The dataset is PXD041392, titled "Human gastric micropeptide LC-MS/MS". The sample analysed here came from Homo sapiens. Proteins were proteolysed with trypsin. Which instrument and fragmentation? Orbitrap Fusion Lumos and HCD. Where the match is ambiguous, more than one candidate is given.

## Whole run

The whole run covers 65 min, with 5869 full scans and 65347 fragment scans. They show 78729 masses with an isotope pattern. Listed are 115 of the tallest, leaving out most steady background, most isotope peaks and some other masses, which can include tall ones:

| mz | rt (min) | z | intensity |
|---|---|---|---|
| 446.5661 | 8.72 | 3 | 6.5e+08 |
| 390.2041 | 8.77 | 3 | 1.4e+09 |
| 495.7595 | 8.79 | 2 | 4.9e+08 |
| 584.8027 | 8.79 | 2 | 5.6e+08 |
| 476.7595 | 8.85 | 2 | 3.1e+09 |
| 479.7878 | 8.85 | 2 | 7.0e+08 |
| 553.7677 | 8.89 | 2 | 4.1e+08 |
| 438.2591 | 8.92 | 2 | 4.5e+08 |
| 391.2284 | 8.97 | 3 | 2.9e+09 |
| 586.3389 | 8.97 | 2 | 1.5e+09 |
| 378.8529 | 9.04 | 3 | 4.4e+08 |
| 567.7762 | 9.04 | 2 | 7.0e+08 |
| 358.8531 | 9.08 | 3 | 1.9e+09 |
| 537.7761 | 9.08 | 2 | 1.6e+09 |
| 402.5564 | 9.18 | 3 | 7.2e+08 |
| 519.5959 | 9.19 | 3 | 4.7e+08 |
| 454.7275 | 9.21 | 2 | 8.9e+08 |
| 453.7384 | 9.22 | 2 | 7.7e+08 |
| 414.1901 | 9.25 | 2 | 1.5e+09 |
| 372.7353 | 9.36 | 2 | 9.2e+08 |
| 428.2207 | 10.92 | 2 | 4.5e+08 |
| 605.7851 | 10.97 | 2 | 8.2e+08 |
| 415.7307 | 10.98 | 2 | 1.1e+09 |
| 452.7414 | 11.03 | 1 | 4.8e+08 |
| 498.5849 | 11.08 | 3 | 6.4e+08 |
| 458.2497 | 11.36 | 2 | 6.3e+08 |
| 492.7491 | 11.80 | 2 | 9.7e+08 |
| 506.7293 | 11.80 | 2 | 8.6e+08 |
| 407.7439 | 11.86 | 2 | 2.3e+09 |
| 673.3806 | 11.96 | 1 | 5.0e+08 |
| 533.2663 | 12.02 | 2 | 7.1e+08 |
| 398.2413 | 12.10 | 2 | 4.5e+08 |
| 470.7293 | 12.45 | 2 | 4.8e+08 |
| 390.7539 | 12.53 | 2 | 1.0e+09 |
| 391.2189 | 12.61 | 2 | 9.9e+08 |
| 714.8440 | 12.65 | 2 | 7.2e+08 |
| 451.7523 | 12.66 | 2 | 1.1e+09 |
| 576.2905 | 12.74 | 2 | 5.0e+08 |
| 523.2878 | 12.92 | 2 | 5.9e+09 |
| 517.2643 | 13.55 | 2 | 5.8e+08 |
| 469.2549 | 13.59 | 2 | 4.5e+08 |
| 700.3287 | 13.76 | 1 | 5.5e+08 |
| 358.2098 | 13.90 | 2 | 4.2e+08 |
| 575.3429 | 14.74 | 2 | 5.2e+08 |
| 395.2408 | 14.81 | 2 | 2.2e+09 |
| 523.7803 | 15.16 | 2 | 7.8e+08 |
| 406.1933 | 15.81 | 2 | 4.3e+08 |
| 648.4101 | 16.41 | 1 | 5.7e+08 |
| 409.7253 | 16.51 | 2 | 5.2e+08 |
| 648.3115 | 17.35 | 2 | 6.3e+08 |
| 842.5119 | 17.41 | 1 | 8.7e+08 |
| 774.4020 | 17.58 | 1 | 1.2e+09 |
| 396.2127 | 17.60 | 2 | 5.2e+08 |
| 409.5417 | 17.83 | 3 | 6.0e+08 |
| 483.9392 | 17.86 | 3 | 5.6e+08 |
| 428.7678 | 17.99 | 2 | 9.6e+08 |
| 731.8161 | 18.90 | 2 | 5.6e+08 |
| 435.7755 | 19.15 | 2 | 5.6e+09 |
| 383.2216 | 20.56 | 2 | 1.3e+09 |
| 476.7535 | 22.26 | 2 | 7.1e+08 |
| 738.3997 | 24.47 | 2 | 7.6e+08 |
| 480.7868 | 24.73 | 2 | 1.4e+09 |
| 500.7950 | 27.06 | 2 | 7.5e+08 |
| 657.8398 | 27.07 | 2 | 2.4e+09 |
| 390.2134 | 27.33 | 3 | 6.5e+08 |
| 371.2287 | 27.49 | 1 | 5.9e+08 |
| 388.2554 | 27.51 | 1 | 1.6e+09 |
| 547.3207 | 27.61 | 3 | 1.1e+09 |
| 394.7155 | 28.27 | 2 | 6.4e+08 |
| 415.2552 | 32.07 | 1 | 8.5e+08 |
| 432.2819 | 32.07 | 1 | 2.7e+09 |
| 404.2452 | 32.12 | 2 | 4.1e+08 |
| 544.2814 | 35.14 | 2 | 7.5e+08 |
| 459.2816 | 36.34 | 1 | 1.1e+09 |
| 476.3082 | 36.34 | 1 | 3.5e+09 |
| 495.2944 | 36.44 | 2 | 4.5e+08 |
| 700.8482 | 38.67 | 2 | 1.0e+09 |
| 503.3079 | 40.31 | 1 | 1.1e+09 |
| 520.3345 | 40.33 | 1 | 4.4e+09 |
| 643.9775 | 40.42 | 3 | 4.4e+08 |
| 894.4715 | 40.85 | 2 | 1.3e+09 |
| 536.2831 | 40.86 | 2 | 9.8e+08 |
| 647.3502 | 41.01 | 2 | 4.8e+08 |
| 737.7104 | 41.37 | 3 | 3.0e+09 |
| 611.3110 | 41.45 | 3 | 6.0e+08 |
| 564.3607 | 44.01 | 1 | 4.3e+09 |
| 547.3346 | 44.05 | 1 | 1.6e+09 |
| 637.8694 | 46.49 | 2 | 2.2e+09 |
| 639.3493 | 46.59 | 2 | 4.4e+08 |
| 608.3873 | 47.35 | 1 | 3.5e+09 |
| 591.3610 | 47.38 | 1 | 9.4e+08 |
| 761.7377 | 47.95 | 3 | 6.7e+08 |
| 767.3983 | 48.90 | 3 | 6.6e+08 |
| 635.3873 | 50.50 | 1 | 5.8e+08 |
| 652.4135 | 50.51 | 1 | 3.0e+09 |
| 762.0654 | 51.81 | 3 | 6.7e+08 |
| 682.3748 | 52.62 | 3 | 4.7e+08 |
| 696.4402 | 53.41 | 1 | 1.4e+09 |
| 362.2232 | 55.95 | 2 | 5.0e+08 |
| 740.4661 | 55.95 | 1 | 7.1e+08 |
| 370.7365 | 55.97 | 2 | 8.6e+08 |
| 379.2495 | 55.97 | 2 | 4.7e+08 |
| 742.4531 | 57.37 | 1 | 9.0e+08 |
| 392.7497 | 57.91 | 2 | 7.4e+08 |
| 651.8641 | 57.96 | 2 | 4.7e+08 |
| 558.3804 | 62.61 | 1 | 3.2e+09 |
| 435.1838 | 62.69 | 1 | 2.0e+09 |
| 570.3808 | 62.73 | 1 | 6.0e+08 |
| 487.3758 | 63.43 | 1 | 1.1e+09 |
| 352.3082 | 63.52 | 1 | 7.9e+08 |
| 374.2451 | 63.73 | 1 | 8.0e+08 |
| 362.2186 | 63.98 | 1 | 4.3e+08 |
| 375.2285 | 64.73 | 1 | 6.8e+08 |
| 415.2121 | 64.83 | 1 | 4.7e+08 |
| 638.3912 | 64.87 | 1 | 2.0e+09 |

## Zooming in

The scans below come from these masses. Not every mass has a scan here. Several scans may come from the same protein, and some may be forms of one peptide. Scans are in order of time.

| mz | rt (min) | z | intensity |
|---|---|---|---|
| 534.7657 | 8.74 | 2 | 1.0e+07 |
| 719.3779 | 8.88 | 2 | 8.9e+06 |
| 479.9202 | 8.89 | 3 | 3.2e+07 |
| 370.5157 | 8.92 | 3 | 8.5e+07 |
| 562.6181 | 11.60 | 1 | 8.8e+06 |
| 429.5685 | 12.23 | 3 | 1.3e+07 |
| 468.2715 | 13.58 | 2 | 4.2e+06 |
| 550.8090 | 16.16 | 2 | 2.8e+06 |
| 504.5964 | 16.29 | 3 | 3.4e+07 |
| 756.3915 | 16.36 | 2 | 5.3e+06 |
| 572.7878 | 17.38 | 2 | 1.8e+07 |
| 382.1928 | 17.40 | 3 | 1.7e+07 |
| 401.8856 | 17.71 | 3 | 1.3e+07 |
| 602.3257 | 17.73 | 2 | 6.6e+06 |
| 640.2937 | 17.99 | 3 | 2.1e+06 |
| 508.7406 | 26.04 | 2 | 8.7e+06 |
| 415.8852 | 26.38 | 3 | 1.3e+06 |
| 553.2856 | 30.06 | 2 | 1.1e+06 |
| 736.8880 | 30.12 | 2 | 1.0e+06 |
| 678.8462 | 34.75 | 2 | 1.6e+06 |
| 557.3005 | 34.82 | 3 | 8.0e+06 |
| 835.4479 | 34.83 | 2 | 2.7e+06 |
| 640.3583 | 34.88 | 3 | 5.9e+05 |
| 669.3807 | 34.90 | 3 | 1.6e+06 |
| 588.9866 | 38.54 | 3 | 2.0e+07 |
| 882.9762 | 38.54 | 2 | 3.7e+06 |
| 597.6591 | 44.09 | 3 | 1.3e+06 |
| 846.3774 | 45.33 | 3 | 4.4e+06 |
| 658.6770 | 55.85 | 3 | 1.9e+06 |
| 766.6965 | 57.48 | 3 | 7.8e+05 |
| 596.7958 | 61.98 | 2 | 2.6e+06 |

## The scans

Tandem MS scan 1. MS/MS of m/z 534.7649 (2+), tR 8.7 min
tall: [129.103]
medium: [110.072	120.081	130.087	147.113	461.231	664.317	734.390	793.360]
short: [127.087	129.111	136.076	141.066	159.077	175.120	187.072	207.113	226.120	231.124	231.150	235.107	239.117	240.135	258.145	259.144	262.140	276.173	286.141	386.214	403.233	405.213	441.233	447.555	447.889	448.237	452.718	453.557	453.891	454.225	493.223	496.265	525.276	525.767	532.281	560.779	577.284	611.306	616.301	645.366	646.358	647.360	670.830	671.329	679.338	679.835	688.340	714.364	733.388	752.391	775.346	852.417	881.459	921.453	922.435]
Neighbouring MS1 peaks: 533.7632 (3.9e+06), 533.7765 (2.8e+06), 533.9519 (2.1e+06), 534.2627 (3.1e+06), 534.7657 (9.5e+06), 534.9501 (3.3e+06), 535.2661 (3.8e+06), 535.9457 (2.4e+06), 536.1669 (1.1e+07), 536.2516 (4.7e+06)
Best candidate: FKESESVDK (99%)
From: Heterogeneous nuclear ribonucleoprotein D0 (HNRNPD, Q14103)
Labelled peaks: imm. F = 120.081, y1-H2O+ = 129.103, y1-NH3+ = 130.087, y1+ = 147.113, b2-NH3+ = 259.144, y2+ = 262.140, b2+ = 276.173, b3+ = 405.213, y4+ = 448.237, y8-NH3++ = 452.718, y8++ = 461.231, y5+ = 577.284, y6+ = 664.317, y7-H2O+ = 775.346, y7+ = 793.360, y8+ = 921.453

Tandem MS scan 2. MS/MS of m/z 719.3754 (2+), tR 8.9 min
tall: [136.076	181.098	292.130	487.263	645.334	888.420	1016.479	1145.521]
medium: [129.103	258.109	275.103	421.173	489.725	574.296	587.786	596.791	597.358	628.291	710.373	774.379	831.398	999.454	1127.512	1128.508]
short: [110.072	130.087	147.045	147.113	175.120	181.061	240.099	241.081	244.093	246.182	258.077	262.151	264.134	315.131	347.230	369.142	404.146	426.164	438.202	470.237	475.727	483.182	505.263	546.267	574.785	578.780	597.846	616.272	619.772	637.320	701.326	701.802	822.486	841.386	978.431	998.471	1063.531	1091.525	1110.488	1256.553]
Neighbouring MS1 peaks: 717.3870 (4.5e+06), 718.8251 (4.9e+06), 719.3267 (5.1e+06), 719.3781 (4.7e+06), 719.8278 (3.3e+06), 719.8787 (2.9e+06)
Best candidate: EDSQRPGAHLTVK (90%)
From: Heterogeneous nuclear ribonucleoprotein A1 (HNRNPA1, P09651) (or a close relative)
Labelled peaks: imm. H = 110.072, y1-H2O+ = 129.103, y1-NH3+ = 130.087, y1+ = 147.113, y2+ = 246.182, y3+ = 347.230, b9++ = 489.725, b10++ = 546.267, b11-H2O++ = 587.786, b11++ = 596.791, b5+ = 616.272, b12-H2O++ = 637.320, parent-H2O++ = 710.373, y8+ = 822.486, b8+ = 841.386, a10+ = 1063.531, b10+ = 1091.525
Probably mixed in: YQEQGGEASPQSR, charge 2, m/z 718.83; its peaks: y1+ = 175.120, y2+ = 262.151, b2+ = 292.130, b3+ = 421.173, y4+ = 487.263, y5+ = 574.296, y6+ = 645.334, y7+ = 774.379, y8+ = 831.398, y9+ = 888.420, y10+ = 1016.479, y11+ = 1145.521

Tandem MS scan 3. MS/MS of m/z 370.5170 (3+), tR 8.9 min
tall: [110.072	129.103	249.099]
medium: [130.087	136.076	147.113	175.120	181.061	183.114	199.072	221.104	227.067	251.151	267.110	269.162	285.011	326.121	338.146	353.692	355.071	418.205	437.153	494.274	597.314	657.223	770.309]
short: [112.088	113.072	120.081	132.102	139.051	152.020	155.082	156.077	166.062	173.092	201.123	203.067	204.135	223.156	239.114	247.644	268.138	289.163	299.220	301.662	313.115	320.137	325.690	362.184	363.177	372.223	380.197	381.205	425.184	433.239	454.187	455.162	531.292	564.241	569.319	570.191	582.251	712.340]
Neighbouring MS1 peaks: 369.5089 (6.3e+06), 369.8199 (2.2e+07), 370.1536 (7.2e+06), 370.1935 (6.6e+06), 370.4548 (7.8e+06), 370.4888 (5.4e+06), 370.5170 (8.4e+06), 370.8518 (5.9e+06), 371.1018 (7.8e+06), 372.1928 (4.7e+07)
Best candidate: EDSQRPGAHL (75%)
From: Heterogeneous nuclear ribonucleoprotein A1 (HNRNPA1, P09651) (or a close relative), if the peptide is right
Labelled peaks: imm. H = 110.072, imm. R-NH3 = 112.088, y1+ = 132.102, b2-H2O+ = 227.067, y5++ = 247.644, y2-H2O+ = 251.151, y2+ = 269.162, y8+++ = 289.163, y6++ = 325.690, int PGAH = 363.177, y7-NH3++ = 381.205, y8++ = 433.239, y5+ = 494.274

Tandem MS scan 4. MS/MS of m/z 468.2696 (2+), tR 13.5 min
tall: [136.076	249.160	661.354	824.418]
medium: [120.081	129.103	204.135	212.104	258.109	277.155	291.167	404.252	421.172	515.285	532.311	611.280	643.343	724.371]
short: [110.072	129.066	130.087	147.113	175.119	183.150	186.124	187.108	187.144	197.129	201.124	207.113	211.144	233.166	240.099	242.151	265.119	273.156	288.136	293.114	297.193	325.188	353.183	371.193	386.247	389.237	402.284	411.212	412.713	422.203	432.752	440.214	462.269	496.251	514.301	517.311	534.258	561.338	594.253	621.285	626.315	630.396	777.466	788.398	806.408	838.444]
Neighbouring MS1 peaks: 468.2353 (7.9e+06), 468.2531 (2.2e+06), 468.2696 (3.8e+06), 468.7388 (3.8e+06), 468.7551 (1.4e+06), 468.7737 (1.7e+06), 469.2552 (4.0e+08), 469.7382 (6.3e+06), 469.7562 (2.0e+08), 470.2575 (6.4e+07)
Best candidate: no peptide assigned
Several fragments fit a peptide of similar m/z: LYEQLSGK, charge 2, m/z 469.26; its peaks: y1+ = 147.113, y2+ = 204.135, b2+ = 277.155, y3+ = 291.167, y4+ = 404.252, y5+ = 532.311, b4+ = 534.258, y6+ = 661.354, y7+ = 824.418

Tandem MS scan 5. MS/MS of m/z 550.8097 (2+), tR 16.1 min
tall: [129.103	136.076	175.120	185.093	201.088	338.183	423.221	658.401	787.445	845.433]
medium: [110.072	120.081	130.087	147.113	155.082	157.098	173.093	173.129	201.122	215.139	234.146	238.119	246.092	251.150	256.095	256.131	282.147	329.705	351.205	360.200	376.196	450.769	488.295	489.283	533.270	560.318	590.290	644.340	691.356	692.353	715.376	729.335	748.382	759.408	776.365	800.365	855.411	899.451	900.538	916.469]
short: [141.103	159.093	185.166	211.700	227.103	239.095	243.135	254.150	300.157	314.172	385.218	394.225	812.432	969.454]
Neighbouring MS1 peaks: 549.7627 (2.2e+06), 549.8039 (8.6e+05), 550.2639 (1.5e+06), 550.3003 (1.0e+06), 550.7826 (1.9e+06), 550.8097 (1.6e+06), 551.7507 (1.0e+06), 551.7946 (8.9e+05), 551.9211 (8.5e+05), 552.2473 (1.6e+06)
Best candidate: AEIEGLKGQR (99%)
From: Keratin, type II cytoskeletal 8 (KRT8, P05787) (or a close relative)
Labelled peaks: a2+ = 173.093, y1+ = 175.120, b2+ = 201.088, int IEG-H2O = 282.147, int IEG = 300.157, b3+ = 314.172, y6++ = 329.705, y3+ = 360.200, y7-H2O++ = 385.218, y7++ = 394.225, y8++ = 450.769, y4+ = 488.295, y6+ = 658.401, y7+ = 787.445, y8+ = 900.538

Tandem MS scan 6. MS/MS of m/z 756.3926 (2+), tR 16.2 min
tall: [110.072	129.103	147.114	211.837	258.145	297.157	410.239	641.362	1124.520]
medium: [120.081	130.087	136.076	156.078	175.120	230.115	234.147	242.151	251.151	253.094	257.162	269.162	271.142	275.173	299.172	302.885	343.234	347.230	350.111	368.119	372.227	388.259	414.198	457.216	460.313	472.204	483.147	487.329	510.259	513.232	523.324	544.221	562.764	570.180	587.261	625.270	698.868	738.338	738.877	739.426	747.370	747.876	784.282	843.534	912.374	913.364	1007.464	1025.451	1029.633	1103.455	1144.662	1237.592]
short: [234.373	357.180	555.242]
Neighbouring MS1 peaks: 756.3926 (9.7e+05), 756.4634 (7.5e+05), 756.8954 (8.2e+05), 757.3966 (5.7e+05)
Best candidate: DDHDSVDKIVIQK (99%)
From: Heterogeneous nuclear ribonucleoprotein A1 (HNRNPA1, P09651) (or a close relative)
Labelled peaks: imm. H = 110.072, y1-H2O+ = 129.103, y1-NH3+ = 130.087, y1+ = 147.114, int IQ = 242.151, int DH = 253.094, y2-H2O+ = 257.162, y2-NH3+ = 258.145, y2+ = 275.173, b3-H2O+ = 350.111, b3+ = 368.119, y3+ = 388.259, b4+ = 483.147, y4+ = 487.329, b9++ = 513.232, b10++ = 562.764, b5+ = 570.180, y11++ = 641.362, y12++ = 698.868, parent-NH3++ = 747.876, b7+ = 784.282, y7+ = 843.534, b8+ = 912.374, b9+ = 1025.451, y9+ = 1029.633, b10+ = 1124.520, y10+ = 1144.662, b11+ = 1237.592

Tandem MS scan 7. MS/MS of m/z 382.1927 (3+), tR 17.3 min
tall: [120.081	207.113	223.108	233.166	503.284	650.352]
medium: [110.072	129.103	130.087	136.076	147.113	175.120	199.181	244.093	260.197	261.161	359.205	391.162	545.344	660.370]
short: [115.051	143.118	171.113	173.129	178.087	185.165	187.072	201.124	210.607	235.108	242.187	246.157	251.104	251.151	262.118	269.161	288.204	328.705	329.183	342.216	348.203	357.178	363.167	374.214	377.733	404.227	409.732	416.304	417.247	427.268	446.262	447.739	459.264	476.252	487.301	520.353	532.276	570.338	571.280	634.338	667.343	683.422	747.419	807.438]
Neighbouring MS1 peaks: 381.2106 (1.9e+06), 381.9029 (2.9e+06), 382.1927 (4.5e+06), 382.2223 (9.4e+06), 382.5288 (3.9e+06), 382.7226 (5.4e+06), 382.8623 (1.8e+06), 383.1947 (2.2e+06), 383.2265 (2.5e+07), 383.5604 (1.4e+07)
Best candidate: SYSFDEIRK (95%)
From: Nicotinamide phosphoribosyltransferase (NAMPT, P43490)
Labelled peaks: imm. F = 120.081, y1-H2O+ = 129.103, y1-NH3+ = 130.087, imm. Y = 136.076, y1+ = 147.113, a2+ = 223.108, b2+ = 251.104, y6++ = 404.227, y3+ = 416.304, y7++ = 447.739, y4+ = 545.344, y5+ = 660.370, y6+ = 807.438
Probably mixed in: LIVALM(+15.99)KPSR, charge 3, m/z 381.90; its peaks: y1+ = 175.120, y3+ = 359.205, y4+ = 487.301, y5+ = 634.338, y6+ = 747.419

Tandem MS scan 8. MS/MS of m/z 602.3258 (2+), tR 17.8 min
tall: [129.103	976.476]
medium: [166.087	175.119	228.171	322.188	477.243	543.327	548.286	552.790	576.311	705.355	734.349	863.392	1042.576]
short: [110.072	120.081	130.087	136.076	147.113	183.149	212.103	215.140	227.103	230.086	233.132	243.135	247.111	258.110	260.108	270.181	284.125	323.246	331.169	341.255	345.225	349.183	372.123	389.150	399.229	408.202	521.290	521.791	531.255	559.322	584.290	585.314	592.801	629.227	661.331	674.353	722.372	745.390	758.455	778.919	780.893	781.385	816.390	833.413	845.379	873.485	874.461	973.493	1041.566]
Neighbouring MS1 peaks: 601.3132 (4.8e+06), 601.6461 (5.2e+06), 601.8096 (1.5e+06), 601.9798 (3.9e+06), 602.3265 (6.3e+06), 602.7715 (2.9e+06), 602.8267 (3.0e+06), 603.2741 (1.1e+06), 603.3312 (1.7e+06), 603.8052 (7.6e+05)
Best candidate: VKIEGEPEFR (99%)
From: Periostin (POSTN, Q15063)
Labelled peaks: imm. F = 120.081, y1+ = 175.119, b2+ = 228.171, int GEP = 284.125, y2+ = 322.188, b3-H2O+ = 323.246, b3+ = 341.255, y4-NH3+ = 531.255, y4+ = 548.286, y9++ = 552.790, y6+ = 734.349, y7-H2O+ = 845.379, y7+ = 863.392, y8+ = 976.476
Probably mixed in: VM(+15.99)LGETNPADSKPGTIR, charge 3, m/z 601.31; its peaks: b2+ = 247.111, y5+ = 543.327, y7+ = 758.455, y8+ = 873.485, y10+ = 1041.566

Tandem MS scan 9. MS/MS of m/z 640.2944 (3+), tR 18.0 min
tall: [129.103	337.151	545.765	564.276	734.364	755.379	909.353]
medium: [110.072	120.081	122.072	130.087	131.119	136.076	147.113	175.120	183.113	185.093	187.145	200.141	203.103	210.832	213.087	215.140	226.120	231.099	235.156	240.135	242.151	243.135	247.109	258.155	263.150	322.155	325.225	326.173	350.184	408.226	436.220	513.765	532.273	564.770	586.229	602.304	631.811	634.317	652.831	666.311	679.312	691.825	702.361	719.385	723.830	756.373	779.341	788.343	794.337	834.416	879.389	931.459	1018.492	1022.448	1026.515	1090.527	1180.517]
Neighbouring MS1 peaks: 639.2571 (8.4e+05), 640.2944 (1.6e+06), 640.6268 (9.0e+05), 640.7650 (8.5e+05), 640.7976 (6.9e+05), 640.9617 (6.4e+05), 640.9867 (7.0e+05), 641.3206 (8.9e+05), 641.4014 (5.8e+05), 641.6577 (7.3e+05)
Best candidate: ETLEDGFPVHDGKGDM(+15.99)R (99%)
From: Heme oxygenase 2 (HMOX2, P30519)
Labelled peaks: imm. H = 110.072, imm. F = 120.081, y1+ = 175.120, a2+ = 203.103, b2-H2O+ = 213.087, b2+ = 231.099, y2-CH4SO+ = 258.155, y2+ = 322.155, b3-H2O+ = 326.173, y10++ = 564.276, y12-CH4SO++ = 634.317, y12++ = 666.311, y6+ = 679.312, y13-CH4SO++ = 691.825, y13++ = 723.830, y14-H2O++ = 779.341, y14++ = 788.343, y7+ = 794.337

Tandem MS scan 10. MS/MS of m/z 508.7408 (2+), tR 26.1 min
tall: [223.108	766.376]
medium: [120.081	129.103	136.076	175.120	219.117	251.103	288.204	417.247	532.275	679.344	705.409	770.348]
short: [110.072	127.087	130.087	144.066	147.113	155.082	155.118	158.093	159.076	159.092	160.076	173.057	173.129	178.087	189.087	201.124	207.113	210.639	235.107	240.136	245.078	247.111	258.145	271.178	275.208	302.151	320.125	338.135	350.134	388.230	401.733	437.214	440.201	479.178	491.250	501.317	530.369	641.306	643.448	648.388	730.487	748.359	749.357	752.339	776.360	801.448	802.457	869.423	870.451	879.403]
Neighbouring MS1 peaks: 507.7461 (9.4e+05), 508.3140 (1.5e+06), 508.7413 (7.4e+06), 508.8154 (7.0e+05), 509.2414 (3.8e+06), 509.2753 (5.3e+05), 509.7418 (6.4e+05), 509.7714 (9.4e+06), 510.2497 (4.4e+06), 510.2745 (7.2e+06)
Relative to scan 7, this peptide measures about 128.09 Da lighter. The peaks in common include scan 7's b2+. Shifted by that mass: scan 7's y4+ to 417.247 (y3+ here), y5+ to 532.275 (y4+ here), y6+ to 679.344 (y5+ here).
Best candidate: SYSFDEIR (99%)
From: Nicotinamide phosphoribosyltransferase (NAMPT, P43490)
Labelled peaks: imm. F = 120.081, imm. Y = 136.076, y1-NH3+ = 158.093, y1+ = 175.120, int SF-CO = 207.113, a2+ = 223.108, int SF = 235.107, int DE = 245.078, b2+ = 251.103, y2-NH3+ = 271.178, y2+ = 288.204, b3-H2O+ = 320.125, b3+ = 338.135, int SFD = 350.134, y3+ = 417.247, int SFDE = 479.178, y4+ = 532.275, y5+ = 679.344, y6-H2O+ = 748.359, y6+ = 766.376

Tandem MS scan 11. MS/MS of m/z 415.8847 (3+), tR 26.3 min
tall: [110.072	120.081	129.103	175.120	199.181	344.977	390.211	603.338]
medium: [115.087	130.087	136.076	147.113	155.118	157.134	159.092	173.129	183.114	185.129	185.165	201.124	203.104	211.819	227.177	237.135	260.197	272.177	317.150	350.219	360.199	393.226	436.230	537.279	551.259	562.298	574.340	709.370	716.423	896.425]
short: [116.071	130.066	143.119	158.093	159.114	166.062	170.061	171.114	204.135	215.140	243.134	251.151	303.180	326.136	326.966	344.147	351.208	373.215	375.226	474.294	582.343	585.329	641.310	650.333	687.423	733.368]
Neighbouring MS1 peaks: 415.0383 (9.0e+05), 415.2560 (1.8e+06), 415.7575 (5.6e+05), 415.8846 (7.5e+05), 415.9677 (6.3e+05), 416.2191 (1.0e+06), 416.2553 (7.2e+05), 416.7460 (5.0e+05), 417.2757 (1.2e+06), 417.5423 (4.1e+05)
Best candidate: LVHPDFFSQR (99%)
From: Iron-sulfur cluster co-chaperone protein HscB (HSCB, Q8IWL3)
Labelled peaks: imm. H = 110.072, imm. F = 120.081, y1-NH3+ = 158.093, y1+ = 175.120, a2+ = 185.165, y2+ = 303.180, b3+ = 350.219, y3+ = 390.211, y4+ = 537.279, b5+ = 562.298, b6+ = 709.370, y7+ = 896.425

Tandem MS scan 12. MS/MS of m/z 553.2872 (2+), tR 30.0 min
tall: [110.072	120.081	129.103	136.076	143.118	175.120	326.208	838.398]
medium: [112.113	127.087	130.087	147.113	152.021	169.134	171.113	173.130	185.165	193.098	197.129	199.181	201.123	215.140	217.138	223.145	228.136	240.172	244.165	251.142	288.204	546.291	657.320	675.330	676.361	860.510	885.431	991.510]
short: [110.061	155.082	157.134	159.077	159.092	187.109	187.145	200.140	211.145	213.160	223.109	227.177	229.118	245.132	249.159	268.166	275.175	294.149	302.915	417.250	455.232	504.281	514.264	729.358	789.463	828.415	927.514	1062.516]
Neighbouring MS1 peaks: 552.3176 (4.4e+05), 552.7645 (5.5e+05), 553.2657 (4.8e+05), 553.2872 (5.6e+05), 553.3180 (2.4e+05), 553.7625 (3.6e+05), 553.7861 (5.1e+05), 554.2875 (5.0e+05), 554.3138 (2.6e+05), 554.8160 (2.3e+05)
Best candidate: (+26.02)-QLYEEEIR (85%)
From: Keratin, type II cytoskeletal 8 (KRT8, P05787) (or a close relative)
Labelled peaks: a1+ = 127.087, imm. Y = 136.076, b1+ = 155.082, y1+ = 175.120, a2+ = 240.172, b2-NH3+ = 251.142, b2+ = 268.166, y2+ = 288.204, y3+ = 417.250, y4+ = 546.291, y5-H2O+ = 657.320, y5+ = 675.330, y6+ = 838.398

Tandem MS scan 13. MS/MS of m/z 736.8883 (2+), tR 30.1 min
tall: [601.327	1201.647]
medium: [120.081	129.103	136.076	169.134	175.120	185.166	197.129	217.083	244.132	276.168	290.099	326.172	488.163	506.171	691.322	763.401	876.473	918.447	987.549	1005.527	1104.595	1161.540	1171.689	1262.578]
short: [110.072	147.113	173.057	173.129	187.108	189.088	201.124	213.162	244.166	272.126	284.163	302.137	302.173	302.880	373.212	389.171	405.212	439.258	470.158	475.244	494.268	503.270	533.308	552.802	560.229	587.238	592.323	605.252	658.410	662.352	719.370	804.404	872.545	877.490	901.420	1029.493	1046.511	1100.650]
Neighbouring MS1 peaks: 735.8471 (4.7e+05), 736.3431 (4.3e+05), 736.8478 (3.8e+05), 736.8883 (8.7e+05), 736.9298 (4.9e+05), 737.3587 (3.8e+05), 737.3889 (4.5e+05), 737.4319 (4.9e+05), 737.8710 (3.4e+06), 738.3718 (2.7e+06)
Best candidate: DGVPVEITEKETR (99%)
From: Periostin (POSTN, Q15063)
Labelled peaks: int VP-CO = 169.134, b2+ = 173.057, y1+ = 175.120, int VP = 197.129, a3+ = 244.132, b3+ = 272.126, y2+ = 276.168, int PVE = 326.172, y3+ = 405.212, int PVEI = 439.258, y8++ = 503.270, y4+ = 533.308, y9++ = 552.802, y10-H2O++ = 592.323, y10++ = 601.327, y5+ = 662.352, y6+ = 763.401, y8+ = 1005.527, y9+ = 1104.595, y10+ = 1201.647

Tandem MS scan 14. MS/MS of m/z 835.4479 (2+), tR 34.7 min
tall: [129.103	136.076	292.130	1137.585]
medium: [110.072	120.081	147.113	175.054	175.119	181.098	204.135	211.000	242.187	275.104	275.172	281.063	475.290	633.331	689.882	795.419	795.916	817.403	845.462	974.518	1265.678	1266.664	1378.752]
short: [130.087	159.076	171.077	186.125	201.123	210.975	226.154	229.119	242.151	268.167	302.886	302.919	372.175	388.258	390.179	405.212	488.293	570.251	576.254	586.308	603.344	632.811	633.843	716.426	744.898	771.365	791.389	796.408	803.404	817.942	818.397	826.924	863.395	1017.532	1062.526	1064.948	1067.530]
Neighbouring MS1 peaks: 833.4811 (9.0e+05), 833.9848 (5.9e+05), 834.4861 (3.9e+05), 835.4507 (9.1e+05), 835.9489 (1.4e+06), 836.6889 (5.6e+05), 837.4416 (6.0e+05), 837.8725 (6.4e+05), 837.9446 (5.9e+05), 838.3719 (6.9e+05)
Best candidate: YQIKYEELQSLAGK (99%)
From: Keratin, type II cytoskeletal 8 (KRT8, P05787) (or a close relative)
Labelled peaks: y1-H2O+ = 129.103, y1-NH3+ = 130.087, imm. Y = 136.076, y1+ = 147.113, y2-H2O+ = 186.125, int SL = 201.123, y2+ = 204.135, int QI = 242.151, int IK = 242.187, b2-NH3+ = 275.104, y3+ = 275.172, b2+ = 292.130, int EEL = 372.175, y4+ = 388.258, b3+ = 405.212, y5+ = 475.290, y6-NH3+ = 586.308, y6+ = 603.344, b10-H2O++ = 632.811, y11++ = 633.331, y12++ = 689.882, y7+ = 716.426, y13-H2O++ = 744.898, parent-NH3++ = 826.924, y8+ = 845.462, y9+ = 974.518, b8+ = 1067.530, y10+ = 1137.585, y11+ = 1265.678, y12+ = 1378.752

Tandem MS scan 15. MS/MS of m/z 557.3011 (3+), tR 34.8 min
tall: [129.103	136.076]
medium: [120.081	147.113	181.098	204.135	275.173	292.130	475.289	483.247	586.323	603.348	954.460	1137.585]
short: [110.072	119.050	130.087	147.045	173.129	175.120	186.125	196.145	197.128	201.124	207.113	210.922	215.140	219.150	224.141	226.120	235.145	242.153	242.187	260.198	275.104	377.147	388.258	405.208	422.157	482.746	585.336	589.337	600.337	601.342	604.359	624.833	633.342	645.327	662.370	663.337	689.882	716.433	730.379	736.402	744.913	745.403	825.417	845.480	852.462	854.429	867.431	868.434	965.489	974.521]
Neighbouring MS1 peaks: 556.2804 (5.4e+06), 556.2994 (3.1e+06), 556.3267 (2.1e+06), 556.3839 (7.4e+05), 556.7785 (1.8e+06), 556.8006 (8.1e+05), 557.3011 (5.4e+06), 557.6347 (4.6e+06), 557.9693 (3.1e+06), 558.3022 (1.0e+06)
Same neutral mass as scan 14, in a different charge state and at about the same time. Recurring here: that scan's y5+, y6+, y7+, y8+, y9+, y10+, y11++ and y12++.
Best candidate: YQIKYEELQSLAGK (99%)
From: Keratin, type II cytoskeletal 8 (KRT8, P05787) (or a close relative)
Labelled peaks: y1-H2O+ = 129.103, y1-NH3+ = 130.087, imm. Y = 136.076, y1+ = 147.113, int SL-CO = 173.129, y2-H2O+ = 186.125, int SL = 201.124, y2+ = 204.135, int QI = 242.153, int IK = 242.187, b2-NH3+ = 275.104, y3+ = 275.173, b2+ = 292.130, y4+ = 388.258, int YEE = 422.157, y5+ = 475.289, y6-H2O+ = 585.336, y6-NH3+ = 586.323, y6+ = 603.348, y11-NH3++ = 624.833, y11++ = 633.342, y12++ = 689.882, y7+ = 716.433, y13-H2O++ = 744.913, y13-NH3++ = 745.403, b6+ = 825.417, y8+ = 845.480, b7+ = 954.460, y9+ = 974.521, y10+ = 1137.585

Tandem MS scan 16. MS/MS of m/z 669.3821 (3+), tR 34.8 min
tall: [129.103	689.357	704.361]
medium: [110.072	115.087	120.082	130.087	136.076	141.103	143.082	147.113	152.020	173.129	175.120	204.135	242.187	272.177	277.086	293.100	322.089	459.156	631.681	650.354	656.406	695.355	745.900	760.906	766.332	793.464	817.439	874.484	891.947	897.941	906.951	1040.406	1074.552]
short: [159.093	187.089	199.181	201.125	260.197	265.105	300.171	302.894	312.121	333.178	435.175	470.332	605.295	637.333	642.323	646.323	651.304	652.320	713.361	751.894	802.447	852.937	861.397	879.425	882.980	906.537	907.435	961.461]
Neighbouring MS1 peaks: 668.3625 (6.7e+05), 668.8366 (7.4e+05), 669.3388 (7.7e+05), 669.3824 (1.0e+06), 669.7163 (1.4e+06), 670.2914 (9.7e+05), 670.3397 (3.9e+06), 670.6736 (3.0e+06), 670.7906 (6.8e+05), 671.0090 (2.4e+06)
Best candidate: IKEGETITEVIHGEPIIK (90%)
From: Periostin (POSTN, Q15063)
Labelled peaks: imm. H = 110.072, y1-H2O+ = 129.103, y1-NH3+ = 130.087, y1+ = 147.113, b2+ = 242.187, y2+ = 260.197, y4+ = 470.332, y17+++ = 631.681, y6+ = 656.406, y7+ = 793.464, b15++ = 817.439, y16++ = 882.980, y8+ = 906.537

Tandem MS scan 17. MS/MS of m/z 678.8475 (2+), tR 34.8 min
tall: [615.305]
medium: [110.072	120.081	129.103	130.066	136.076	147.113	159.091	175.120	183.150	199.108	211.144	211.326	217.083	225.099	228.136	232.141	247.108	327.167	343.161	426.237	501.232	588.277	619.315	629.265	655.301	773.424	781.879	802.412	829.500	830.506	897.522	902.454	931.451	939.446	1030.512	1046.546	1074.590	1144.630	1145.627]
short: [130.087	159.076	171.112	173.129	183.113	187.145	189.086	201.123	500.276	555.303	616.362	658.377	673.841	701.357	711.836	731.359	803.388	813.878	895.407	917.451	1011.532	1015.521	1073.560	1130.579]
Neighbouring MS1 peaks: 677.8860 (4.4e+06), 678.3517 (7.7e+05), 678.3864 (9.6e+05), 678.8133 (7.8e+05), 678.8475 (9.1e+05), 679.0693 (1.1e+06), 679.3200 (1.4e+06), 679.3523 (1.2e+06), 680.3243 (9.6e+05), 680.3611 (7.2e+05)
Best candidate: (+42.01)-GVQVETISPGDGR (99%)
From: Peptidyl-prolyl cis-trans isomerase FKBP1A (FKBP1A, P62942)
Labelled peaks: a2+ = 171.112, y1+ = 175.120, b2+ = 199.108, y2+ = 232.141, b3+ = 327.167, b4+ = 426.237, y6+ = 588.277, y7+ = 701.357, y8+ = 802.412, y9+ = 931.451, y10+ = 1030.512

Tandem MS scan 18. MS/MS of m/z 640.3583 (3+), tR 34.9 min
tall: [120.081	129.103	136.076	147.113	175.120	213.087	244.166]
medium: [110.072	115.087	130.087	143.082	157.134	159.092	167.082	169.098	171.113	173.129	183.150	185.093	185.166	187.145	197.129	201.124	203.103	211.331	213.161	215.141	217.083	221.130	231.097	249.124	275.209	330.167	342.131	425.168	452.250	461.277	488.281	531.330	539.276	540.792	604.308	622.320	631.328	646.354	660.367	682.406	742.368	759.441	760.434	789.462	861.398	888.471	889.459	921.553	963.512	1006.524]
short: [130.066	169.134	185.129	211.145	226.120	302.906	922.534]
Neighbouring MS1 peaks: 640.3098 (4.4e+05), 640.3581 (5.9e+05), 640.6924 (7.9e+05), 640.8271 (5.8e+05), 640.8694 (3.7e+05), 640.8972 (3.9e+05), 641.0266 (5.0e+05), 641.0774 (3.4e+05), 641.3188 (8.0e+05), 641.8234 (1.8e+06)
Best candidate: (+26.02)-EGETITEVIHGEPIIKK (40%)
From: Periostin (POSTN, Q15063), if the peptide is right
Labelled peaks: imm. H = 110.072, y1-H2O+ = 129.103, y1-NH3+ = 130.087, y1+ = 147.113, a2+ = 185.093, b2+ = 213.087, y2+ = 275.209, int TEV = 330.167, b3+ = 342.131, b4-H2O+ = 425.168, y8++ = 461.277, y12++ = 682.406, y14++ = 789.462, y8+ = 921.553

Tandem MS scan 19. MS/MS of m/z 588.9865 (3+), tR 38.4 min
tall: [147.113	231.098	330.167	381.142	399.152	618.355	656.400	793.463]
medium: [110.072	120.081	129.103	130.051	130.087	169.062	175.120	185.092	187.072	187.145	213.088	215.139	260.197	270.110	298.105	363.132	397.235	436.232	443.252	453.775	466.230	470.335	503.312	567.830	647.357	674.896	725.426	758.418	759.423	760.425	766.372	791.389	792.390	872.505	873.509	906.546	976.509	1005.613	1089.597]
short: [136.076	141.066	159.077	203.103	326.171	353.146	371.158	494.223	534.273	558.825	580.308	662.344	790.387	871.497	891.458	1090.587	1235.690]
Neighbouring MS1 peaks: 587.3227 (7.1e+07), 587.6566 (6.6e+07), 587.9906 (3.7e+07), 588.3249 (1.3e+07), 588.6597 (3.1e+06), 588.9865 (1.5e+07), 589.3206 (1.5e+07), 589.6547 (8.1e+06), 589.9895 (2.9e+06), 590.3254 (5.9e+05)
Relative to scan 16, this peptide measures about 241.19 Da lighter. The peaks in common include scan 16's y1+, y2+, y4+, y6+, y7+ and y8+.
Best candidate: EGETITEVIHGEPIIK (99%)
From: Periostin (POSTN, Q15063)
Labelled peaks: imm. H = 110.072, y1-H2O+ = 129.103, y1-NH3+ = 130.087, y1+ = 147.113, a2+ = 159.077, b2-H2O+ = 169.062, b2+ = 187.072, y3++ = 187.145, int ET-CO = 203.103, int ET-H2O = 213.088, int TI = 215.139, int ET = 231.098, y2+ = 260.197, b3-H2O+ = 298.105, int TEV = 330.167, y7++ = 397.235, b4-H2O+ = 399.152, int ITEV = 443.252, y8++ = 453.775, y4+ = 470.335, y9++ = 503.312, y10-H2O++ = 558.825, y10++ = 567.830, y11++ = 618.355, y6+ = 656.400, y12++ = 674.896, y13++ = 725.426, y7+ = 793.463, y8+ = 906.546, y9+ = 1005.613

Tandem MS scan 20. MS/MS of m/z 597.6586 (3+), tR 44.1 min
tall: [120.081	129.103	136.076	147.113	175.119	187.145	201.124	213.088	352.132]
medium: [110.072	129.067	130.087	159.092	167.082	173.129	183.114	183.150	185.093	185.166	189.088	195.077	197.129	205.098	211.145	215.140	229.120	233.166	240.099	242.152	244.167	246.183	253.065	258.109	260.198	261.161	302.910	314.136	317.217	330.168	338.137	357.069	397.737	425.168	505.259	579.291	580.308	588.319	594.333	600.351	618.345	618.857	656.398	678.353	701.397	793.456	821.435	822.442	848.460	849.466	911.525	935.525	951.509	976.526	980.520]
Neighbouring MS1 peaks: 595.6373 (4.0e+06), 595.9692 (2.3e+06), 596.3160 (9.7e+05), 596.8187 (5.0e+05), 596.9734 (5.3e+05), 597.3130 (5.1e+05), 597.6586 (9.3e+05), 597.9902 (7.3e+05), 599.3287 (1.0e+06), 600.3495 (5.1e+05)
Best candidate: (+26.02)-EGETITEVIHGEPIIK (35%)
From: Periostin (POSTN, Q15063), if the peptide is right
Labelled peaks: imm. H = 110.072, y1-H2O+ = 129.103, y1-NH3+ = 130.087, y1+ = 147.113, a2+ = 185.093, y3++ = 187.145, b2-H2O+ = 195.077, b2+ = 213.088, y2+ = 260.198, a3+ = 314.136, int TEV = 330.168, b4-H2O+ = 425.168, y6+ = 656.398, y7+ = 793.456

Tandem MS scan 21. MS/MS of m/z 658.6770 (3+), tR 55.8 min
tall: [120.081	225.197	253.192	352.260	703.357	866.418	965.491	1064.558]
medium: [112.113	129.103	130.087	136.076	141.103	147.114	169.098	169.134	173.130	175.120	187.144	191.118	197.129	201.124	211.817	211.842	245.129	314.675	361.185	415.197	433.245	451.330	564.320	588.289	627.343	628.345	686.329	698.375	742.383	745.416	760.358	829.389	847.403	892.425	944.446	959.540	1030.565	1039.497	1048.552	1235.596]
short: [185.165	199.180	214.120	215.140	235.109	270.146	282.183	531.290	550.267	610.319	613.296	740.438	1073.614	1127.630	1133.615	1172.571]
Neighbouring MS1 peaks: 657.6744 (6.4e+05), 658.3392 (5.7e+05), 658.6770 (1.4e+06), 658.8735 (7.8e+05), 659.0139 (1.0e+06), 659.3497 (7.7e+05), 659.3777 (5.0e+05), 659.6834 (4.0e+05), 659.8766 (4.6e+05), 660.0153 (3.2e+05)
Best candidate: unassigned

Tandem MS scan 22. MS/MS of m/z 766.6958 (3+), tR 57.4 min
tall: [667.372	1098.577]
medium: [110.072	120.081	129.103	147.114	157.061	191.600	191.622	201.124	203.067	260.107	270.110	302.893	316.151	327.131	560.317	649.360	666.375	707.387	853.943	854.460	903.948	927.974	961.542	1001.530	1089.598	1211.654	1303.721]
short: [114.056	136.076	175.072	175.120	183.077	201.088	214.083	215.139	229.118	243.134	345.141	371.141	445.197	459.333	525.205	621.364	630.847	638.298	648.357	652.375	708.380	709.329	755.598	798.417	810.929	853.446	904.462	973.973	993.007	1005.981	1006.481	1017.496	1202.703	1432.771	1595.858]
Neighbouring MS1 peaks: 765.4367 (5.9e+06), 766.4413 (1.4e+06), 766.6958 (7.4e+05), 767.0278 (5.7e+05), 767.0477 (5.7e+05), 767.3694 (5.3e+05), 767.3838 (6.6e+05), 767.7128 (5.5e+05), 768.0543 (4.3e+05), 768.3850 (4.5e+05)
Best candidate: (+42.01)-ASSGM(+15.99)ADSANHLPFFFGNITR (99%)
From: Tyrosine-protein kinase SYK (SYK, P43405)
Labelled peaks: imm. H = 110.072, b1+ = 114.056, imm. F = 120.081, y1+ = 175.120, b2-H2O+ = 183.077, b2+ = 201.088, b3-H2O+ = 270.110, b4-H2O+ = 327.131, b4+ = 345.141, y5+ = 560.317, y6+ = 707.387, y14++ = 810.929, y7+ = 854.460, y16++ = 903.948, y8+ = 1001.530, y18++ = 1005.981, y18++ isotope = 1006.481, y9+ = 1098.577, y10+ = 1211.654

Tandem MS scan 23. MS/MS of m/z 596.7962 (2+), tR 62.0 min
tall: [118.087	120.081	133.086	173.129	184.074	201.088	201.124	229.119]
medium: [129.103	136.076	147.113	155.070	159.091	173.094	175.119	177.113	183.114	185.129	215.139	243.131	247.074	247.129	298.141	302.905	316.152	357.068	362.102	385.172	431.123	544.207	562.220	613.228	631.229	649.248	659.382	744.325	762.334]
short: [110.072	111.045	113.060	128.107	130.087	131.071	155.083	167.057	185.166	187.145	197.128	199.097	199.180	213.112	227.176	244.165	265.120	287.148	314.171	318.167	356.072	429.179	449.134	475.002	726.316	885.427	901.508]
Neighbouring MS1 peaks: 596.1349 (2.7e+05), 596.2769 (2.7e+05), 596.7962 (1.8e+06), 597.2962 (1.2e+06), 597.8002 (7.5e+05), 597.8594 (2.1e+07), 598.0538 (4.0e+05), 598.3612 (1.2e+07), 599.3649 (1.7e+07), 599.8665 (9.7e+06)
Best candidate: SLDMDSIIAEV (99%)
From: Keratin, type II cytoskeletal 8 (KRT8, P05787) (or a close relative)
Labelled peaks: y1+ = 118.087, a2+ = 173.129, b2-H2O+ = 183.114, b2+ = 201.124, y2-H2O+ = 229.119, y2+ = 247.129, b3-H2O+ = 298.141, int IAE = 314.171, b3+ = 316.152, y3+ = 318.167, int DMD = 362.102, b4-H2O+ = 429.179, int DMDS = 449.134, b5-H2O+ = 544.207, b5+ = 562.220, b6+ = 649.248, b7-H2O+ = 744.325, b7+ = 762.334

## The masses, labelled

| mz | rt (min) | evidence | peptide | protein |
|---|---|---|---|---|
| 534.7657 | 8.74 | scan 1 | FKESESVDK | HNRNPD |
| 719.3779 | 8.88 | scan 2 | EDSQRPGAHLTVK | HNRNPA1 (or a close relative) |
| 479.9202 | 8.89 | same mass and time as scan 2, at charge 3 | EDSQRPGAHLTVK | HNRNPA1 (or a close relative) |
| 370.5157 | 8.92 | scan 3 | EDSQRPGAHL (uncertain) | HNRNPA1 (or a close relative), if the peptide is right |
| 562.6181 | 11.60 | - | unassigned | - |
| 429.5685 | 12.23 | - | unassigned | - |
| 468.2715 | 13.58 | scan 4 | unassigned | - |
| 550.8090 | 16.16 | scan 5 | AEIEGLKGQR | KRT8 (or a close relative) |
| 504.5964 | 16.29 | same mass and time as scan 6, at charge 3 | DDHDSVDKIVIQK | HNRNPA1 (or a close relative) |
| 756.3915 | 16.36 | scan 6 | DDHDSVDKIVIQK | HNRNPA1 (or a close relative) |
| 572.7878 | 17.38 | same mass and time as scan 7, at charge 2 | SYSFDEIRK | NAMPT |
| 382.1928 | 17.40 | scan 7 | SYSFDEIRK | NAMPT |
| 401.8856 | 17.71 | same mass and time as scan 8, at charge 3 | VKIEGEPEFR | POSTN |
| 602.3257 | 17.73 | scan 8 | VKIEGEPEFR | POSTN |
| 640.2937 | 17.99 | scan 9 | ETLEDGFPVHDGKGDM(+15.99)R | HMOX2 |
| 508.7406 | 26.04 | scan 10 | SYSFDEIR | NAMPT |
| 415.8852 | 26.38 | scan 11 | LVHPDFFSQR | HSCB |
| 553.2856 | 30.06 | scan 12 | (+26.02)-QLYEEEIR | KRT8 (or a close relative) |
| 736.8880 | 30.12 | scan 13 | DGVPVEITEKETR | POSTN |
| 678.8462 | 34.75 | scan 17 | (+42.01)-GVQVETISPGDGR | FKBP1A |
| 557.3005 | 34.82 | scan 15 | YQIKYEELQSLAGK | KRT8 (or a close relative) |
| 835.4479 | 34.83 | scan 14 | YQIKYEELQSLAGK | KRT8 (or a close relative) |
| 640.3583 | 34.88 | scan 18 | (+26.02)-EGETITEVIHGEPIIKK (only a guess) | POSTN, if the peptide is right |
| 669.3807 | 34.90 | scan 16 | IKEGETITEVIHGEPIIK | POSTN |
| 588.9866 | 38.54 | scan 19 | EGETITEVIHGEPIIK | POSTN |
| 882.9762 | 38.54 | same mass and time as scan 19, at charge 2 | EGETITEVIHGEPIIK | POSTN |
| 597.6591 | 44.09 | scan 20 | (+26.02)-EGETITEVIHGEPIIK (only a guess) | POSTN, if the peptide is right |
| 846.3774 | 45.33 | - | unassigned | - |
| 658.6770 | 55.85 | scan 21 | unassigned | - |
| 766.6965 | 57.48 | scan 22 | (+42.01)-ASSGM(+15.99)ADSANHLPFFFGNITR | SYK |
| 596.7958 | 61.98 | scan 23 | SLDMDSIIAEV | KRT8 (or a close relative) |

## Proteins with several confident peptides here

- Scans 2 and 6: 2 peptides of Heterogeneous nuclear ribonucleoprotein A1 (HNRNPA1, P09651). These scans cover residues 93-105 and 154-166 of its 372 residues. Each could also come from a close relative. Scan 3 may belong here too.
- Scans 5, 12, 14, 15 and 23: 4 peptides of Keratin, type II cytoskeletal 8 (KRT8, P05787). These scans cover residues 226-233, 253-263, 282-295 and 319-328 of its 483 residues.
- Scans 7 and 10: 2 peptides of Nicotinamide phosphoribosyltransferase (NAMPT, P43490). These scans cover residues 470-478 of its 491 residues.
- Scans 8, 13, 16 and 19: 4 peptides of Periostin (POSTN, Q15063). These scans cover residues 703-712, 714-731 and 738-750 of its 836 residues. Scans 18 and 20 may belong here too.